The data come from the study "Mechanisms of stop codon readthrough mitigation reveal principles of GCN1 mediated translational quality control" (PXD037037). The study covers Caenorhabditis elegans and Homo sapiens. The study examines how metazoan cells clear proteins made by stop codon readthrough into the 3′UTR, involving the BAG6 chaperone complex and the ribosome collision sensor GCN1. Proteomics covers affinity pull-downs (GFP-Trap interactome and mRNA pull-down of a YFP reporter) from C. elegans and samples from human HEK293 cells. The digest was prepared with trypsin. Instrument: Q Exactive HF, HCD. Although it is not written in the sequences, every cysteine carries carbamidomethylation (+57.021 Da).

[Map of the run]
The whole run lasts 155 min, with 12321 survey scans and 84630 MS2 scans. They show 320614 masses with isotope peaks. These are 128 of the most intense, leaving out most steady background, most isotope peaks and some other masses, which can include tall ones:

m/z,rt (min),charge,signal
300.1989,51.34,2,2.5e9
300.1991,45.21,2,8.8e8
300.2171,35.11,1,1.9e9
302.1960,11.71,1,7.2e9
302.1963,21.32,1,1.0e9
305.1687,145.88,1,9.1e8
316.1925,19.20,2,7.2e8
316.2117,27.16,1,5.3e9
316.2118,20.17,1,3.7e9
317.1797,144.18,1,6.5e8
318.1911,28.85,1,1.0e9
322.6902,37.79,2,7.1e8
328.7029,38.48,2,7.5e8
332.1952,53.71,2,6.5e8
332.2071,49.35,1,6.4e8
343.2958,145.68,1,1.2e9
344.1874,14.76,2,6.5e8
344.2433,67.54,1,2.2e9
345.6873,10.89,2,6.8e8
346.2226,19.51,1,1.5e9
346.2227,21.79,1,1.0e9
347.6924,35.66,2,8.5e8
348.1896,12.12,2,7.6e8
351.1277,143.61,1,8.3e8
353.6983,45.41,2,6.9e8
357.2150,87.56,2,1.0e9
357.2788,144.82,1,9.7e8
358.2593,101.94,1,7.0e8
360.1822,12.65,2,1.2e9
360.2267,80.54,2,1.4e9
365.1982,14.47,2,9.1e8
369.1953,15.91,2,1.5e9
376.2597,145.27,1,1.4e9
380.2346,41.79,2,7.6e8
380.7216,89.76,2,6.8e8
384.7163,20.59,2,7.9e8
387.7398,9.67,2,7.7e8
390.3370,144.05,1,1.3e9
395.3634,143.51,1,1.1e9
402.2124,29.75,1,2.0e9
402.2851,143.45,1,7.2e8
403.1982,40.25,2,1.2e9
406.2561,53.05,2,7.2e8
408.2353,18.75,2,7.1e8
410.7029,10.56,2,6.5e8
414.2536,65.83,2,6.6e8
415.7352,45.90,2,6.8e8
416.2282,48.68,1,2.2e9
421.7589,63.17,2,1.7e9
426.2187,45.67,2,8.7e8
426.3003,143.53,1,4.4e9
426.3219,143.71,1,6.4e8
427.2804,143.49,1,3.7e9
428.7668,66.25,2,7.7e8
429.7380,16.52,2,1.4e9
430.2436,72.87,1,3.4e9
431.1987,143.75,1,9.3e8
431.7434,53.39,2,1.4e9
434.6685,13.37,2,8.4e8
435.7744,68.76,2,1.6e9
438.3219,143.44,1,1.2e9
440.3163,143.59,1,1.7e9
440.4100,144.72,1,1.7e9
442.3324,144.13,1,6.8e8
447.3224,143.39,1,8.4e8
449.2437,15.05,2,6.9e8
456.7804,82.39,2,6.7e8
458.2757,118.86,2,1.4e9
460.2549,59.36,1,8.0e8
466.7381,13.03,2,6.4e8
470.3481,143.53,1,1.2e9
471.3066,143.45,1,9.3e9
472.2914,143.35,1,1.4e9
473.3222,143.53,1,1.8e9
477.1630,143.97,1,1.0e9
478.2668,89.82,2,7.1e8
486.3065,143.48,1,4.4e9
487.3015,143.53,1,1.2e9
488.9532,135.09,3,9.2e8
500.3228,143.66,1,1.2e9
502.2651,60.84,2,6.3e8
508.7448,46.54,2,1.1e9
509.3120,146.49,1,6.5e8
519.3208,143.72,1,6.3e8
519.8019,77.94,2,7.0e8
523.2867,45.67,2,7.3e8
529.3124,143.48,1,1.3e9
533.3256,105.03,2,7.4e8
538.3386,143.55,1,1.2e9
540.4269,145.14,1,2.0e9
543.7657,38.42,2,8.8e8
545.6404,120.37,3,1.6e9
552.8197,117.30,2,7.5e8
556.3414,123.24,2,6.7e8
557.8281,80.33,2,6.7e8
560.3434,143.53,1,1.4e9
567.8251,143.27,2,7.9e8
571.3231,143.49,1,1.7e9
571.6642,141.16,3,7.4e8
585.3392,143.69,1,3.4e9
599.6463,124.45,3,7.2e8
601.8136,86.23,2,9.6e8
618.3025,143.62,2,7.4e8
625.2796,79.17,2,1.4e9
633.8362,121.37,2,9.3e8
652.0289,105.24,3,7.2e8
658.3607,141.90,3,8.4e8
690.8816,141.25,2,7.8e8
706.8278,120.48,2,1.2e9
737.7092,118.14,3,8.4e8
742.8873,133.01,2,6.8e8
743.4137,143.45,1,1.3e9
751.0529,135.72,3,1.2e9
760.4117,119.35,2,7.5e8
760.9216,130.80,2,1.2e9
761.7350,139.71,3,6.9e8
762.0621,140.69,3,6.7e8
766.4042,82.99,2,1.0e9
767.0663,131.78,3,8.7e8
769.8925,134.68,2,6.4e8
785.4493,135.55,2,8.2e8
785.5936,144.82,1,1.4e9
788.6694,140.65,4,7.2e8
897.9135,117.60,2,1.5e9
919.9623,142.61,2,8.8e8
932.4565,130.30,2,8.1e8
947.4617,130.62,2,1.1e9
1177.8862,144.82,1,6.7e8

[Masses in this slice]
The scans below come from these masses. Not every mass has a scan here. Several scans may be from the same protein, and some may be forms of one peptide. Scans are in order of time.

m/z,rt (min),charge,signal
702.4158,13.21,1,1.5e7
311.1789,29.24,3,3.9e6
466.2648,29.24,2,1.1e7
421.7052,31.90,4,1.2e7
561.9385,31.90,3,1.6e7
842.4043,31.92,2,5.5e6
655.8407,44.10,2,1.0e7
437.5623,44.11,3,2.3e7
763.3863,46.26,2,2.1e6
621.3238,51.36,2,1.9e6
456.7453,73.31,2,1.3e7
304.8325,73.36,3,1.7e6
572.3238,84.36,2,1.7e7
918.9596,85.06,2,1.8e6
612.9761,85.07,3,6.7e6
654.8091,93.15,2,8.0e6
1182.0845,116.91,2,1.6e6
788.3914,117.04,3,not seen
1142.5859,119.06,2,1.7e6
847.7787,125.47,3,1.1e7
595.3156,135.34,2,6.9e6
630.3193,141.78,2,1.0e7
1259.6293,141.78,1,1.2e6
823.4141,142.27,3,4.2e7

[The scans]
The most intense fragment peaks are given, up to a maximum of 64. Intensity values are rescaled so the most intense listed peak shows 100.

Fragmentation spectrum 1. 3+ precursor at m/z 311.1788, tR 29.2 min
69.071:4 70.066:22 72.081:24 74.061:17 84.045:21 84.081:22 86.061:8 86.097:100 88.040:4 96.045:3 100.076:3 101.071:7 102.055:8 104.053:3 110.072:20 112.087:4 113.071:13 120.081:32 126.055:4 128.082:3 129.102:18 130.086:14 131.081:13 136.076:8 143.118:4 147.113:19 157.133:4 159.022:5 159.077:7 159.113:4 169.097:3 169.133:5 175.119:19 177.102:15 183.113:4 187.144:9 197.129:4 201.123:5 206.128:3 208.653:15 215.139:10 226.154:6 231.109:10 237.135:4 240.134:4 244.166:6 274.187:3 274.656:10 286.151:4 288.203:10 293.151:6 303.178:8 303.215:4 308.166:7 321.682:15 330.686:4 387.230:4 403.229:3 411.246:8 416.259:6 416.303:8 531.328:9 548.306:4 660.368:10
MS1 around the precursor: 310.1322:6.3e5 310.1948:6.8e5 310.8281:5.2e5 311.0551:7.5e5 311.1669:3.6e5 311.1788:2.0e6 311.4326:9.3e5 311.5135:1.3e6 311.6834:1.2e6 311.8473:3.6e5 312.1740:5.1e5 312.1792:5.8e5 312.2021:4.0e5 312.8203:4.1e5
Assignment: GTIEDLRK [99%]
From: Spectrin alpha chain (spc-1, G4S034)
Interpreted peaks: 74.061 (y1(2+)), 84.045 (immonium E-H2O), 84.081 (immonium K-NH3), 86.097 (immonium L/I), 88.040 (immonium D), 102.055 (immonium E), 112.087 (immonium R-NH3), 129.102 (y1-H2O), 130.086 (y1-NH3), 131.081 (a2), 147.113 (y1), 159.077 (b2), 208.653 (y3(2+)), 244.166 (a3), 303.215 (y2), 321.682 (y5-H2O(2+)), 330.686 (y5(2+)), 387.230 (y6(2+)), 416.303 (y3), 531.328 (y4), 660.368 (y5)

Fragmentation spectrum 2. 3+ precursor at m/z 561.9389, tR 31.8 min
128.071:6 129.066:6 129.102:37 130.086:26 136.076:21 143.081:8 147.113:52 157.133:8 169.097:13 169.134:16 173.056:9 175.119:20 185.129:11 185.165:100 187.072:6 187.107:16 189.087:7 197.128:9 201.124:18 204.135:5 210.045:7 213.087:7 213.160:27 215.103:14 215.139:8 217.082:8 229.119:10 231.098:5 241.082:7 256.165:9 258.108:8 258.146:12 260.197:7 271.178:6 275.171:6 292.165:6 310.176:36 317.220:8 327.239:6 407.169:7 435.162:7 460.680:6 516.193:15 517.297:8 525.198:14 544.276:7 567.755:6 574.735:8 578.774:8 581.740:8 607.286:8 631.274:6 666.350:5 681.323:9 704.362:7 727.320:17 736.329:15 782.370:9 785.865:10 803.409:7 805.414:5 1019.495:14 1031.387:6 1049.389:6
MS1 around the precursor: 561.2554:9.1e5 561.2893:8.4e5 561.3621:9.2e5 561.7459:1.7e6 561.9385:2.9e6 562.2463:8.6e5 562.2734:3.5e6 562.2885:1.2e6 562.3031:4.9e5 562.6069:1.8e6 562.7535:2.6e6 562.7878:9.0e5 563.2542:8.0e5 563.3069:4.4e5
Assignment: LVEEGHSEHDQIYK [99%]
From: Spectrin alpha chain (spc-1, G4S034)
Interpreted peaks: 129.102 (y1-H2O), 130.086 (y1-NH3), 136.076 (immonium Y), 147.113 (y1), 185.165 (a2), 187.072 (int. EG), 189.087 (int. SE-CO), 201.124 (int. VE-CO), 213.160 (b2), 217.082 (int. SE), 229.119 (int. VE), 292.165 (y2-H2O), 310.176 (y2), 578.774 (y9(2+)), 607.286 (y10(2+)), 631.274 (b11(2+)), 666.350 (y5), 727.320 (y12-H2O(2+)), 736.329 (y12(2+)), 785.865 (y13(2+)), 803.409 (y6), 1019.495 (y8)

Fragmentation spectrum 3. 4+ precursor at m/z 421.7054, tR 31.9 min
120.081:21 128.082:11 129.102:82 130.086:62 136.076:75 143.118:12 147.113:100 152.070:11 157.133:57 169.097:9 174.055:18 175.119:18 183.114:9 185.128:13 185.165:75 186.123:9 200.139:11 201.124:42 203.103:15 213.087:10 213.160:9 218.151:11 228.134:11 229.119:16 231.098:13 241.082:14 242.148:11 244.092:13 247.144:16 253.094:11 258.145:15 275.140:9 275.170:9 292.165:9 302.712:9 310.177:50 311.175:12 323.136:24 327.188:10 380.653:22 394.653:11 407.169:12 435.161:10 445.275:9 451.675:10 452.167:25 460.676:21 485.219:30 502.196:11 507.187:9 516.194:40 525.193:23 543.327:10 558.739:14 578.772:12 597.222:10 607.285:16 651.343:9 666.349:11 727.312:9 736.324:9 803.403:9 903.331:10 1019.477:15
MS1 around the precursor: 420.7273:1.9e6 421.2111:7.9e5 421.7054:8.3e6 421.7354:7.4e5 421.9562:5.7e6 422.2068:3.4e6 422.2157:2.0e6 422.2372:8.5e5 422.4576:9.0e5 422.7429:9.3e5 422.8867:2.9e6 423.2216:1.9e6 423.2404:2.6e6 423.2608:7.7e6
Same neutral mass as scan 2, in a different charge state and at about the same time. Shared peaks include that scan's y1, y2, y5, y6, y8, y9(2+), y10(2+) and y12(2+).
Assignment: LVEEGHSEHDQIYK [99%]
From: Spectrin alpha chain (spc-1, G4S034)
Interpreted peaks: 129.102 (y1-H2O), 130.086 (y1-NH3), 136.076 (immonium Y), 147.113 (y1), 185.165 (a2), 213.160 (b2), 292.165 (y2-H2O), 310.177 (y2), 578.772 (y9(2+)), 607.285 (y10(2+)), 666.349 (y5), 727.312 (y12-H2O(2+)), 736.324 (y12(2+)), 803.403 (y6), 1019.477 (y8)

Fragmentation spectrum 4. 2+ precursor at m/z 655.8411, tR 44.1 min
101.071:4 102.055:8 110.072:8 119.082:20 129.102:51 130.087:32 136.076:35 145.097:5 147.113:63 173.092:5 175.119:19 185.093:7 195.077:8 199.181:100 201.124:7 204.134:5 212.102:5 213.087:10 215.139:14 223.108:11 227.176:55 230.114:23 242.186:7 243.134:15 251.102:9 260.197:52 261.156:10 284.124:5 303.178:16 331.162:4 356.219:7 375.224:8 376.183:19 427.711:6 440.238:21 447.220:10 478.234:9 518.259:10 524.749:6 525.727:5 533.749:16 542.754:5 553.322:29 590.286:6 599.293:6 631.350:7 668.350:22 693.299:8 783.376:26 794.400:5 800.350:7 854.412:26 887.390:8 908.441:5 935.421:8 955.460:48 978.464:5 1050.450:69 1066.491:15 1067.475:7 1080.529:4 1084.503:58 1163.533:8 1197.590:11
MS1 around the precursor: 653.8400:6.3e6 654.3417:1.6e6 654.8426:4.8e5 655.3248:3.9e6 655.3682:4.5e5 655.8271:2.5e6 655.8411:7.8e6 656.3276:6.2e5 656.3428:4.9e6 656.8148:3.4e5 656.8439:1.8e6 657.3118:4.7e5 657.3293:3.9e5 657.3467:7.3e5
Assignment: ILETADDIHQR [99%]
From: Spectrin alpha chain (spc-1, G4S034)
Interpreted peaks: 101.071 (immonium Q), 102.055 (immonium E), 110.072 (immonium H), 145.097 (int. TA-CO), 173.092 (int. TA), 175.119 (y1), 199.181 (a2), 215.139 (int. LE-CO), 227.176 (b2), 243.134 (int. LE), 303.178 (y2), 356.219 (b3), 427.711 (y7(2+)), 440.238 (y3), 478.234 (y8(2+)), 533.749 (y9-H2O(2+)), 542.754 (y9(2+)), 553.322 (y4), 590.286 (y10-H2O(2+)), 599.293 (y10(2+)), 668.350 (y5), 783.376 (y6), 854.412 (y7), 955.460 (y8), 1066.491 (y9-H2O), 1067.475 (y9-NH3), 1084.503 (y9), 1197.590 (y10)

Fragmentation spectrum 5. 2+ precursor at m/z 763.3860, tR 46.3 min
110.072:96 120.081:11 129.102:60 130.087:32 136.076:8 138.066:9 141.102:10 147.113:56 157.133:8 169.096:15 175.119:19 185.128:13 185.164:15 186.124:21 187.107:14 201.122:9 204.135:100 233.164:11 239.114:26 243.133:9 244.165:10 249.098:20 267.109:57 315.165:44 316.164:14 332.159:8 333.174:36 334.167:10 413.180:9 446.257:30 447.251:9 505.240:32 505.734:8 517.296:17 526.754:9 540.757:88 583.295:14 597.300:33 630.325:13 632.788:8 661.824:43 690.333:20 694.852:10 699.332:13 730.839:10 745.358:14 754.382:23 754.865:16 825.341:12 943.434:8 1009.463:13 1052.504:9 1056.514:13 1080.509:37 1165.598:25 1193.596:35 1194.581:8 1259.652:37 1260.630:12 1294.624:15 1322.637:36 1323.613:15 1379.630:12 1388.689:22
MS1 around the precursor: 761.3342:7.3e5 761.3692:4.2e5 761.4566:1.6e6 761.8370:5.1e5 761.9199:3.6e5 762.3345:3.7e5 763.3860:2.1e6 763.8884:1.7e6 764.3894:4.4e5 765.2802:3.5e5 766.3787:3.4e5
Assignment: HEGTERDLAALEGK [99%]
From: Spectrin alpha chain (spc-1, G4S034)
Interpreted peaks: 110.072 (immonium H), 129.102 (y1-H2O), 130.087 (y1-NH3), 147.113 (y1), 157.133 (int. LA-CO), 185.128 (int. LA), 186.124 (y2-H2O), 187.107 (y2-NH3), 204.135 (y2), 239.114 (a2), 243.133 (int. LE), 249.098 (b2-H2O), 267.109 (b2), 315.165 (y3-H2O), 333.174 (y3), 413.180 (b7(2+)), 446.257 (y4), 505.240 (b9(2+)), 517.296 (y5), 540.757 (b10(2+)), 597.300 (b11(2+)), 630.325 (y12(2+)), 661.824 (b12(2+)), 690.333 (b13(2+)), 694.852 (y13(2+)), 754.382 (precursor-H2O(2+)), 754.865 (precursor-NH3(2+)), 825.341 (b7), 1009.463 (b9), 1052.504 (a10), 1080.509 (b10), 1165.598 (a11), 1193.596 (b11), 1259.652 (y12), 1322.637 (b12), 1379.630 (b13), 1388.689 (y13)

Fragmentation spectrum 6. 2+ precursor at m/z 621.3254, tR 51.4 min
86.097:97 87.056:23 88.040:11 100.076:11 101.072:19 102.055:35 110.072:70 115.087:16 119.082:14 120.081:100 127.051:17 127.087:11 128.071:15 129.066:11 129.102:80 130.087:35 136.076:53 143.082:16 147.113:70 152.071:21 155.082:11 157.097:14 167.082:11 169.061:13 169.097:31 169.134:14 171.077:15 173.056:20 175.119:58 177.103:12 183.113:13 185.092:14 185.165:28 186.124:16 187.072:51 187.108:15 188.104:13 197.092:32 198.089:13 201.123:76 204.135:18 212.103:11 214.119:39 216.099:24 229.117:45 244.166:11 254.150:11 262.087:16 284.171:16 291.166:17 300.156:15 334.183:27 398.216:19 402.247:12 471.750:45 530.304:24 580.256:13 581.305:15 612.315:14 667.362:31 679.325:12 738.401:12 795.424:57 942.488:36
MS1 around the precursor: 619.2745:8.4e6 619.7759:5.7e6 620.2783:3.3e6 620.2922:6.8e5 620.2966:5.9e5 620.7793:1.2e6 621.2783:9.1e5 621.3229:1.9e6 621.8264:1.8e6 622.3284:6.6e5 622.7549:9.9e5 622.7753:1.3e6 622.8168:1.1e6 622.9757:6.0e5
Assignment: EGLFGAHQVQR [99%]
From: Spectrin alpha chain (spc-1, G4S034)
Interpreted peaks: 86.097 (immonium L/I), 101.072 (immonium Q), 102.055 (a1), 110.072 (immonium H), 120.081 (immonium F), 129.066 (int. GA), 169.061 (b2-H2O), 175.119 (y1), 187.072 (b2), 300.156 (b3), 334.183 (y5(2+)), 398.216 (y7(2+)), 402.247 (y3), 471.750 (y8(2+)), 530.304 (y4), 612.315 (precursor-H2O(2+)), 667.362 (y5), 738.401 (y6), 795.424 (y7), 942.488 (y8)

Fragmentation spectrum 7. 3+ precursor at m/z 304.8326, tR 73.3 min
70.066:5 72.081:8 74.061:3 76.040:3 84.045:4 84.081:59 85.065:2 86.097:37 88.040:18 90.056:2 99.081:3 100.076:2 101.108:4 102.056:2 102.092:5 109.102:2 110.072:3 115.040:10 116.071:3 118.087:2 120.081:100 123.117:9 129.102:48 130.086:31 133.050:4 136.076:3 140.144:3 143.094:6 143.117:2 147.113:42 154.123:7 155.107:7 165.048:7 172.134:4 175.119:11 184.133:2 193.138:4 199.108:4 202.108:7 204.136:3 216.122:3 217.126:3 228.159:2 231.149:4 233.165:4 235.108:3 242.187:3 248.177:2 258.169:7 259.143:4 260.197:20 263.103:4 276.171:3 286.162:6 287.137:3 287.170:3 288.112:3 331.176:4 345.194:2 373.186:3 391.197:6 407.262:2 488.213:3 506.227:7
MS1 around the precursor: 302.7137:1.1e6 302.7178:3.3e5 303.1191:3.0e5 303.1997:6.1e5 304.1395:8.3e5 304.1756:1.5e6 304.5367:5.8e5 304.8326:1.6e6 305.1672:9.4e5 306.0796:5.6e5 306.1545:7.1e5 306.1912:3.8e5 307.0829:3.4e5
Assignment: KFDDFLK [95%]
From: Spectrin alpha chain (spc-1, G4S034)
Interpreted peaks: 74.061 (y1(2+)), 84.081 (immonium K-NH3), 86.097 (immonium L/I), 88.040 (immonium D), 101.108 (a1), 120.081 (immonium F), 129.102 (y1-H2O), 130.086 (y1-NH3), 147.113 (y1), 204.136 (y3(2+)), 235.108 (int. FD-CO), 242.187 (y2-H2O), 248.177 (a2), 259.143 (b2-NH3), 260.197 (y2), 263.103 (int. FD), 276.171 (b2), 373.186 (b3-H2O), 391.197 (b3), 407.262 (y3), 488.213 (b4-H2O), 506.227 (b4)

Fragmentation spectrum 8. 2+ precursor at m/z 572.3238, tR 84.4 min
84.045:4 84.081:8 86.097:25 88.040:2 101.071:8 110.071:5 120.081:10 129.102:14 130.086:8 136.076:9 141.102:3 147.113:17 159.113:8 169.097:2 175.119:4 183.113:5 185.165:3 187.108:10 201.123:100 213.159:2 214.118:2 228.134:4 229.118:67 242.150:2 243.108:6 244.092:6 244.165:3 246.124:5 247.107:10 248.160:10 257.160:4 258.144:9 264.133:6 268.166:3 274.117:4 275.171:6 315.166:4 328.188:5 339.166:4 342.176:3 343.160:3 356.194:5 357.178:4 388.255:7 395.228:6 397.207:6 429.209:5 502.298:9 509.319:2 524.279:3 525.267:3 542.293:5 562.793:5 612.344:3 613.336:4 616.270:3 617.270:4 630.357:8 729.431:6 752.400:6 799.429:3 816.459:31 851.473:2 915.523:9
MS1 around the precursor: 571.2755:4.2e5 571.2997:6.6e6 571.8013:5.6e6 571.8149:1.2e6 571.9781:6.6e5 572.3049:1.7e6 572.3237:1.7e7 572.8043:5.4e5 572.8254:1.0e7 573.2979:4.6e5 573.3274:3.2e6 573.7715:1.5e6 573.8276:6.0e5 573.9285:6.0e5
Assignment: DLVSVQNLQK [99%]
From: Spectrin alpha chain (spc-1, G4S034)
Interpreted peaks: 84.045 (immonium Q-NH3), 84.081 (immonium K-NH3), 86.097 (immonium L/I), 88.040 (a1), 101.071 (immonium Q), 129.102 (y1-H2O), 130.086 (y1-NH3), 147.113 (y1), 159.113 (int. VS-CO), 169.097 (int. VS-H2O), 185.165 (int. LV-CO), 187.108 (int. VS), 201.123 (a2), 213.159 (int. LV), 228.134 (int. VQ), 229.118 (b2), 242.150 (int. LQ), 243.108 (int. QN), 257.160 (y2-H2O), 258.144 (y2-NH3), 275.171 (y2), 315.166 (int. SVQ), 328.188 (b3), 342.176 (int. VQN), 356.194 (int. QNL), 388.255 (y3), 397.207 (b4-H2O), 429.209 (int. SVQN), 502.298 (y4), 613.336 (y5-NH3), 630.357 (y5), 729.431 (y6), 799.429 (y7-NH3), 816.459 (y7), 915.523 (y8)

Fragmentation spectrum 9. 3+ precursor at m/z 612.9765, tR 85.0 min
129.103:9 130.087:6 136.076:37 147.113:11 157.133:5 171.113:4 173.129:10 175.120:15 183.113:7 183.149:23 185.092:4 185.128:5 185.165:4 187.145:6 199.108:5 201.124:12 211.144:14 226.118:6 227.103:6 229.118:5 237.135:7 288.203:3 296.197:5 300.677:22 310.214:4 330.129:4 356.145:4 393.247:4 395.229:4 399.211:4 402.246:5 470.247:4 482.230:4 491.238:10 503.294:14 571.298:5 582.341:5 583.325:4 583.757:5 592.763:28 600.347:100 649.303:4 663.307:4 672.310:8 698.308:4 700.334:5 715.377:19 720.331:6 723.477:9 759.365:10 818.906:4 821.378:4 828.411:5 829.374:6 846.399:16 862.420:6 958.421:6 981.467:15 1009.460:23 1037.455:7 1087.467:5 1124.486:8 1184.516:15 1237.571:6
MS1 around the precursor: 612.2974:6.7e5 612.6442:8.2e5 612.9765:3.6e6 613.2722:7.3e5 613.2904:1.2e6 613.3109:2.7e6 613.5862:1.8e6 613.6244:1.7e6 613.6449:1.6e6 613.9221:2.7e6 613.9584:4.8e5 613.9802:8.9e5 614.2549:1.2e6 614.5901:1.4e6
Assignment: LSTARDDSYLDPTNIR [99%]
From: Spectrin alpha chain (spc-1, G4S034)
Interpreted peaks: 136.076 (immonium Y), 171.113 (int. PT-CO), 173.129 (a2), 175.120 (y1), 183.113 (b2-H2O), 199.108 (int. PT), 201.124 (b2), 229.118 (int. LD), 288.203 (y2), 300.677 (y5(2+)), 402.246 (y3), 503.294 (y4), 582.341 (y5-H2O), 583.325 (y5-NH3), 600.347 (y5), 715.377 (y6), 759.365 (b7), 818.906 (y14(2+)), 829.374 (b8-NH3), 846.399 (b8), 862.420 (y15(2+)), 981.467 (a9), 1009.460 (b9), 1237.571 (b11)
Apparently also in the isolation window: VHYNTGPFTTGTDNWK, charge 3, m/z 613.29; its peaks: 147.113 (y1), 237.135 (b2), 663.307 (y5), 672.310 (b6), 720.331 (y6), 821.378 (y7)

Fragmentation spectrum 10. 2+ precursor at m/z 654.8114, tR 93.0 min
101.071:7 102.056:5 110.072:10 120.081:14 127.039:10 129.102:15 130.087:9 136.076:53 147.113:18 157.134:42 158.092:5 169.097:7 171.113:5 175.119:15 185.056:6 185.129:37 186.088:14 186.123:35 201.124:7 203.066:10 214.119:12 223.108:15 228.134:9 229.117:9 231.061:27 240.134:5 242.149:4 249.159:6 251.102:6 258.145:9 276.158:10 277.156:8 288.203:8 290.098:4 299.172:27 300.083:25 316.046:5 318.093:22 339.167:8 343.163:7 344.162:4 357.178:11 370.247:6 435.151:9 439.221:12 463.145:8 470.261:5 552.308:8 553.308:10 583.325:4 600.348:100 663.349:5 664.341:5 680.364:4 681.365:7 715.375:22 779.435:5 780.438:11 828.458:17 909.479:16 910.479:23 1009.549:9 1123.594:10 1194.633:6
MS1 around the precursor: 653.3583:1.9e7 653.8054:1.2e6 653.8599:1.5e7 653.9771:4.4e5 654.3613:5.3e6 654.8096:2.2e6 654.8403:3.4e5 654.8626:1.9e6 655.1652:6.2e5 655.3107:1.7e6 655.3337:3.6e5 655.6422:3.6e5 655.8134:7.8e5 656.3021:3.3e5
Relative to scan 9, the neutral mass is about 528.30 Da lighter. The peaks in common include that scan's y1, y2, y5 and y6. Moved by the same mass: that scan's b7 to 231.061 (b2 here), b8 to 318.093 (b3 here).
Assignment: DDSYLDPTNIR [99%]
From: Spectrin alpha chain (spc-1, G4S034)
Interpreted peaks: 136.076 (immonium Y), 158.092 (y1-NH3), 175.119 (y1), 203.066 (a2), 231.061 (b2), 288.203 (y2), 290.098 (a3), 300.083 (b3-H2O), 318.093 (b3), 463.145 (b4-H2O), 583.325 (y5-NH3), 600.348 (y5), 715.375 (y6), 828.458 (y7)
Apparently also in the isolation window: LANVEVQLYEK, charge 2, m/z 653.36; its peaks: 147.113 (y1), 185.129 (b2), 299.172 (b3), 439.221 (y3), 680.364 (y5), 779.435 (y6)

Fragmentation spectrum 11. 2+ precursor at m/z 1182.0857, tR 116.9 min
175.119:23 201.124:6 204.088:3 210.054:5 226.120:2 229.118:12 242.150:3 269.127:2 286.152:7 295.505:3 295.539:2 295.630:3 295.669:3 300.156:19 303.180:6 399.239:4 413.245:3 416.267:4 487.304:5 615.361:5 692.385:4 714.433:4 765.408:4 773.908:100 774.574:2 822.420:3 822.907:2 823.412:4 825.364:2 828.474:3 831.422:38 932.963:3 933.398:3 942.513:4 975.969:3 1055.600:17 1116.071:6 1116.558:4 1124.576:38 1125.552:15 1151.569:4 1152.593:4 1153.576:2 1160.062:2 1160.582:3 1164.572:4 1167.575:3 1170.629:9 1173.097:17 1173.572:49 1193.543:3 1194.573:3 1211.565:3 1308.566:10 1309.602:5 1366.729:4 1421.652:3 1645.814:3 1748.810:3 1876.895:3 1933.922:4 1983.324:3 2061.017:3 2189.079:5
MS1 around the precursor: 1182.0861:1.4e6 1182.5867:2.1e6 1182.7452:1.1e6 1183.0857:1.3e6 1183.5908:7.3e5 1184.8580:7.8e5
Assignment: DLALSSDDYGRDLNNVQALQR [99%]
From: Spectrin alpha chain (spc-1, G4S034)
Interpreted peaks: 175.119 (y1), 201.124 (a2), 229.118 (b2), 242.150 (int. LQ), 286.152 (y2-NH3), 300.156 (b3), 303.180 (y2), 399.239 (y3-NH3), 413.245 (b4), 416.267 (y3), 487.304 (y4), 615.361 (y5), 692.385 (y12(2+)), 714.433 (y6), 765.408 (y13-NH3(2+)), 773.908 (y13(2+)), 822.420 (y14-H2O(2+)), 822.907 (y14-NH3(2+)), 823.412 (y14-NH3(2+) iso1), 825.364 (b15(2+)), 828.474 (y7), 831.422 (y14(2+)), 942.513 (y8), 975.969 (y17(2+)), 1055.600 (y9), 1116.071 (y20-NH3(2+)), 1124.576 (y20(2+)), 1152.593 (y10-H2O), 1153.576 (y10-NH3), 1170.629 (y10), 1173.097 (precursor-H2O(2+)), 1173.572 (precursor-NH3(2+)), 1193.543 (b11), 1308.566 (b12), 1366.729 (y12-NH3), 1421.652 (b13), 1748.810 (b16), 1876.895 (b17), 1933.922 (y17-NH3), 2061.017 (b19), 2189.079 (b20)

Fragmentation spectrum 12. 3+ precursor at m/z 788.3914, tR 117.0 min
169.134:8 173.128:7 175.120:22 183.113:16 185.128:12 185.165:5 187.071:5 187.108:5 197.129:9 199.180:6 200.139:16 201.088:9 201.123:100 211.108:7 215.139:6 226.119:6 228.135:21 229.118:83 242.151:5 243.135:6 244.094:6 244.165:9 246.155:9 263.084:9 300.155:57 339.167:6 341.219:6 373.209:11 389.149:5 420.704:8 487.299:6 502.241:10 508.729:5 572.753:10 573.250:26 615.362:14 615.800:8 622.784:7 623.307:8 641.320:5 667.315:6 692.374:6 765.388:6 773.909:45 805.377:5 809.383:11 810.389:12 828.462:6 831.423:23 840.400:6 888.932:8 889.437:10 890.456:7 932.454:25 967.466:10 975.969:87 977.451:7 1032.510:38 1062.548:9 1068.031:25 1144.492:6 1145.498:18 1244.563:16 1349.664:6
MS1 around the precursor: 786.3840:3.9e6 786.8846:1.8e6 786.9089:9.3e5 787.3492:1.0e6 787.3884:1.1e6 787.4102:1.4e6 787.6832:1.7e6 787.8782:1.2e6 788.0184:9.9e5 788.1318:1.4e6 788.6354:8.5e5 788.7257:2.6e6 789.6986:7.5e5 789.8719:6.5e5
The same neutral mass as scan 11, in a different charge state and at about the same time. The peaks in common include that scan's y1, y4, y5, y7, y12(2+), y13(2+), y14(2+) and y17(2+).
Assignment: DLALSSDDYGRDLNNVQALQR [99%]
From: Spectrin alpha chain (spc-1, G4S034)
Interpreted peaks: 175.120 (y1), 185.128 (int. LA), 200.139 (int. LN-CO), 201.123 (a2), 211.108 (b2-H2O), 228.135 (int. LN), 229.118 (b2), 242.151 (int. LQ), 300.155 (b3), 487.299 (y4), 615.362 (y5), 692.374 (y12(2+)), 765.388 (y13-NH3(2+)), 773.909 (y13(2+)), 828.462 (y7), 831.423 (y14(2+)), 888.932 (y15(2+)), 889.437 (y15(2+) iso1), 932.454 (y16(2+)), 967.466 (y17-NH3(2+)), 975.969 (y17(2+)), 1032.510 (y18(2+)), 1068.031 (y19(2+))

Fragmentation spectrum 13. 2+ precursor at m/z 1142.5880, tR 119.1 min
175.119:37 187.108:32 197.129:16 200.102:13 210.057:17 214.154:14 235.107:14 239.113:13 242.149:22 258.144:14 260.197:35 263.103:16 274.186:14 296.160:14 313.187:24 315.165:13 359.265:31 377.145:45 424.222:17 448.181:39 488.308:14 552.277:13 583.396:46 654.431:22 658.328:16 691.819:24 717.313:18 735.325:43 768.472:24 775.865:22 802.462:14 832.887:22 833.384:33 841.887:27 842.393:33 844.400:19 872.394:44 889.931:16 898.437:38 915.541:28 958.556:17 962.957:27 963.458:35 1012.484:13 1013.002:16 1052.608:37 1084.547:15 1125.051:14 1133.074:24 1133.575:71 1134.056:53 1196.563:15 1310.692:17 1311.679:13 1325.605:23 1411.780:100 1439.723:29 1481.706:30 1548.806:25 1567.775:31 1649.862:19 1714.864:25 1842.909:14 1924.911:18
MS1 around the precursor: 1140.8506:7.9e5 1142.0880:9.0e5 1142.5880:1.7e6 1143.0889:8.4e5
Assignment: QLAQQFQEEEHFNAPVIVR selected as M+1 [99%]
From: Spectrin alpha chain (spc-1, G4S034)
Interpreted peaks: 175.119 (y1), 214.154 (a2), 242.149 (b2), 274.186 (y2), 296.160 (b3-NH3), 313.187 (b3), 424.222 (b4-NH3), 552.277 (b5-NH3), 583.396 (y5), 654.431 (y6), 768.472 (y7), 841.887 (b14-H2O(2+)), 842.393 (b14-H2O(2+) iso1), 915.541 (y8), 1012.484 (y17-H2O(2+)), 1013.002 (y17-NH3(2+)), 1052.608 (y9), 1133.074 (precursor-H2O(2+)), 1133.575 (precursor-NH3(2+)), 1310.692 (y11), 1439.723 (y12), 1567.775 (y13), 1714.864 (y14), 1842.909 (y15)

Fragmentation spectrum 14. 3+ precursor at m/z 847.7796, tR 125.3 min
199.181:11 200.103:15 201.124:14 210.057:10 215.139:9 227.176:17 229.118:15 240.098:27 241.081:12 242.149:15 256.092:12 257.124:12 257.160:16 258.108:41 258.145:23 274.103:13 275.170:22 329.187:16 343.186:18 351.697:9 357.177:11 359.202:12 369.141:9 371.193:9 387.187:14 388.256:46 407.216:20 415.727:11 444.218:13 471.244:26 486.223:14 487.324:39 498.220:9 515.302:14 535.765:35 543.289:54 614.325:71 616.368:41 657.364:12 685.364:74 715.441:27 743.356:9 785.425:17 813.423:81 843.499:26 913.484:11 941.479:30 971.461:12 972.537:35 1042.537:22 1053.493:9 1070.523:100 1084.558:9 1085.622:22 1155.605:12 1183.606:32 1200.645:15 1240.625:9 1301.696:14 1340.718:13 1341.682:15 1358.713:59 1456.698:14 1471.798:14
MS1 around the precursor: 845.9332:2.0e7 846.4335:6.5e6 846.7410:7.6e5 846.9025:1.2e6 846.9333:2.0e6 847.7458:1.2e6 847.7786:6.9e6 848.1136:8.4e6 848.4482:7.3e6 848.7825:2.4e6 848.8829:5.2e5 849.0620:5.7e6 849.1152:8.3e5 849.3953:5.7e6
Assignment: SREAVAAQQEIGTDLEQVEVLQK [99%]
From: Spectrin alpha chain (spc-1, G4S034)
Interpreted peaks: 200.103 (int. AQ), 201.124 (int. DL-CO), 229.118 (int. DL), 240.098 (int. QE-H2O), 242.149 (int. LQ), 256.092 (int. GTD-H2O), 257.124 (int. QQ), 257.160 (y2-H2O), 258.108 (int. QE), 258.145 (y2-NH3), 274.103 (int. GTD), 275.170 (y2), 343.186 (b7(2+)), 357.177 (int. EQV), 371.193 (int. QEI), 387.187 (int. IGTD), 388.256 (y3), 407.216 (b8(2+)), 444.218 (b4), 471.244 (b9(2+)), 486.223 (int. DLEQ), 487.324 (y4), 535.765 (b10(2+)), 543.289 (b5), 614.325 (b6), 616.368 (y5), 657.364 (a7), 685.364 (b7), 715.441 (y6), 785.425 (a8), 813.423 (b8), 843.499 (y7), 913.484 (a9), 941.479 (b9), 972.537 (y8), 1053.493 (b10-NH3), 1070.523 (b10), 1085.622 (y9), 1155.605 (a11), 1183.606 (b11), 1200.645 (y10), 1240.625 (b12), 1301.696 (y11), 1340.718 (y12-H2O), 1341.682 (b13), 1358.713 (y12), 1456.698 (b14), 1471.798 (y13)

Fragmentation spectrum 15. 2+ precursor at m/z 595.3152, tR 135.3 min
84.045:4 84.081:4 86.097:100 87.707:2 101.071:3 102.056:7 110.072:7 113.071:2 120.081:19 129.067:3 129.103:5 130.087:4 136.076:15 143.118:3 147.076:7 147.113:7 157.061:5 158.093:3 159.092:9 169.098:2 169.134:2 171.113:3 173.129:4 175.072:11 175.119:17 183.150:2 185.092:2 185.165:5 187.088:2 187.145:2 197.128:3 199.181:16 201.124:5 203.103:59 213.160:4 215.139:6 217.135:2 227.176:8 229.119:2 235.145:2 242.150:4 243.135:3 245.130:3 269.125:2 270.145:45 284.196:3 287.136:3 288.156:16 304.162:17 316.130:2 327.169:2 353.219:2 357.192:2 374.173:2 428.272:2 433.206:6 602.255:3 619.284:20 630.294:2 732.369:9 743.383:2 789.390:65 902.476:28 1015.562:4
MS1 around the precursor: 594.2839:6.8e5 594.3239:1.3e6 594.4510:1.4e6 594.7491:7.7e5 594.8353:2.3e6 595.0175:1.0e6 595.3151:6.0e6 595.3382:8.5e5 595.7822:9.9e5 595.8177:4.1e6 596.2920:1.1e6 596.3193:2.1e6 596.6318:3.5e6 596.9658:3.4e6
Assignment: SSLLGLWEER [99%]
From: Spectrin alpha chain (spc-1, G4S034)
Interpreted peaks: 84.045 (immonium E-H2O), 86.097 (immonium L/I), 102.056 (immonium E), 143.118 (int. LG-CO), 147.076 (a2), 157.061 (b2-H2O), 158.093 (y1-NH3), 159.092 (immonium W), 171.113 (int. LG), 173.129 (int. SL-CO), 175.072 (b2), 175.119 (y1), 199.181 (int. LL-CO), 201.124 (int. SL), 227.176 (int. LL), 270.145 (b3-H2O), 284.196 (int. LLG), 287.136 (y2-NH3), 288.156 (b3), 304.162 (y2), 316.130 (int. WE), 357.192 (int. GLW), 433.206 (y3), 602.255 (y4-NH3), 619.284 (y4), 732.369 (y5), 789.390 (y6), 902.476 (y7), 1015.562 (y8)

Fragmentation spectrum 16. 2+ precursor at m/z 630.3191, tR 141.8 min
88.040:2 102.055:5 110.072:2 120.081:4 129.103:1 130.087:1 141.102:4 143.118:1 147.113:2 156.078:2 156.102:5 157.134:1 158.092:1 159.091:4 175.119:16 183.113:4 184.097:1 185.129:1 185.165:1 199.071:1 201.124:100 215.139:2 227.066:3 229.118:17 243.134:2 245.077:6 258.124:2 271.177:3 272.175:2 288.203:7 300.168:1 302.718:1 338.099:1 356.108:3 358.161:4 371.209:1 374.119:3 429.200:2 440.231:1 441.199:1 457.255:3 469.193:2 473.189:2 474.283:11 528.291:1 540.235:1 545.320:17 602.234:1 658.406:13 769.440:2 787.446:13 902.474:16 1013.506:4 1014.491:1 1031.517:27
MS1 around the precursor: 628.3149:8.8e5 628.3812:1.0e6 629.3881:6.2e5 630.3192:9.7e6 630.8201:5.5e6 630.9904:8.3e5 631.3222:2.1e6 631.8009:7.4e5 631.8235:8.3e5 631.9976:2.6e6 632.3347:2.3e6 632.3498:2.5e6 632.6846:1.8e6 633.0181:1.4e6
Assignment: DIEDELAWIR [99%]
From: Spectrin alpha chain (spc-1, G4S034)
Interpreted peaks: 88.040 (a1), 102.055 (immonium E), 157.134 (int. LA-CO), 158.092 (y1-NH3), 159.091 (immonium W), 175.119 (y1), 185.129 (int. LA), 201.124 (a2), 215.139 (int. IE-CO), 227.066 (int. ED-H2O), 229.118 (b2), 243.134 (int. IE), 245.077 (int. ED), 258.124 (int. AW), 271.177 (y2-NH3), 288.203 (y2), 356.108 (int. EDE-H2O), 358.161 (b3), 371.209 (int. LAW), 374.119 (int. EDE), 429.200 (int. DELA), 457.255 (y3-NH3), 473.189 (b4), 474.283 (y3), 528.291 (y4-NH3), 545.320 (y4), 602.234 (b5), 658.406 (y5), 769.440 (y6-H2O), 787.446 (y6), 902.474 (y7), 1013.506 (y8-H2O), 1014.491 (y8-NH3), 1031.517 (y8)

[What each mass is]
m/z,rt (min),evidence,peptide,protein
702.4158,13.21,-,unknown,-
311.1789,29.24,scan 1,GTIEDLRK,spc-1
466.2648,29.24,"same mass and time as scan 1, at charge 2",GTIEDLRK,spc-1
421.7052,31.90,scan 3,LVEEGHSEHDQIYK,spc-1
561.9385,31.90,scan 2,LVEEGHSEHDQIYK,spc-1
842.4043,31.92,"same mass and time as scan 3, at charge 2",LVEEGHSEHDQIYK,spc-1
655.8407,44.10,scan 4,ILETADDIHQR,spc-1
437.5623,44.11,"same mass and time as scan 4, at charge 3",ILETADDIHQR,spc-1
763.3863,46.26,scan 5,HEGTERDLAALEGK,spc-1
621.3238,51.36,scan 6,EGLFGAHQVQR,spc-1
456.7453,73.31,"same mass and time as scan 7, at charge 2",KFDDFLK,spc-1
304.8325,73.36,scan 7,KFDDFLK,spc-1
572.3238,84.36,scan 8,DLVSVQNLQK,spc-1
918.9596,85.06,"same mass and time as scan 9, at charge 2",LSTARDDSYLDPTNIR,spc-1
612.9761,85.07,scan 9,LSTARDDSYLDPTNIR,spc-1
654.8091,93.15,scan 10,DDSYLDPTNIR,spc-1
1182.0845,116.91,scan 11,DLALSSDDYGRDLNNVQALQR,spc-1
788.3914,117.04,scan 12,DLALSSDDYGRDLNNVQALQR,spc-1
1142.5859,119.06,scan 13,QLAQQFQEEEHFNAPVIVR selected as M+1,spc-1
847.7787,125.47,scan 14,SREAVAAQQEIGTDLEQVEVLQK,spc-1
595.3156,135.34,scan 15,SSLLGLWEER,spc-1
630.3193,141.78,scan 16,DIEDELAWIR,spc-1
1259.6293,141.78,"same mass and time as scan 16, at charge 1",DIEDELAWIR,spc-1
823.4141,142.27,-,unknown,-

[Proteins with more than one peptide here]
- Scans 1, 2, 3, 4, 5, 6, 7, 8, 9, 10, 11, 12, 13, 14, 15 and 16: 14 peptides of Spectrin alpha chain (spc-1, G4S034). These scans cover residues 25-35, 207-213, 232-245, 266-276, 292-312, 314-327, 467-476, 610-625, 726-735, 756-774, 809-818, 961-968 and 1103-1125 of its 2427 residues.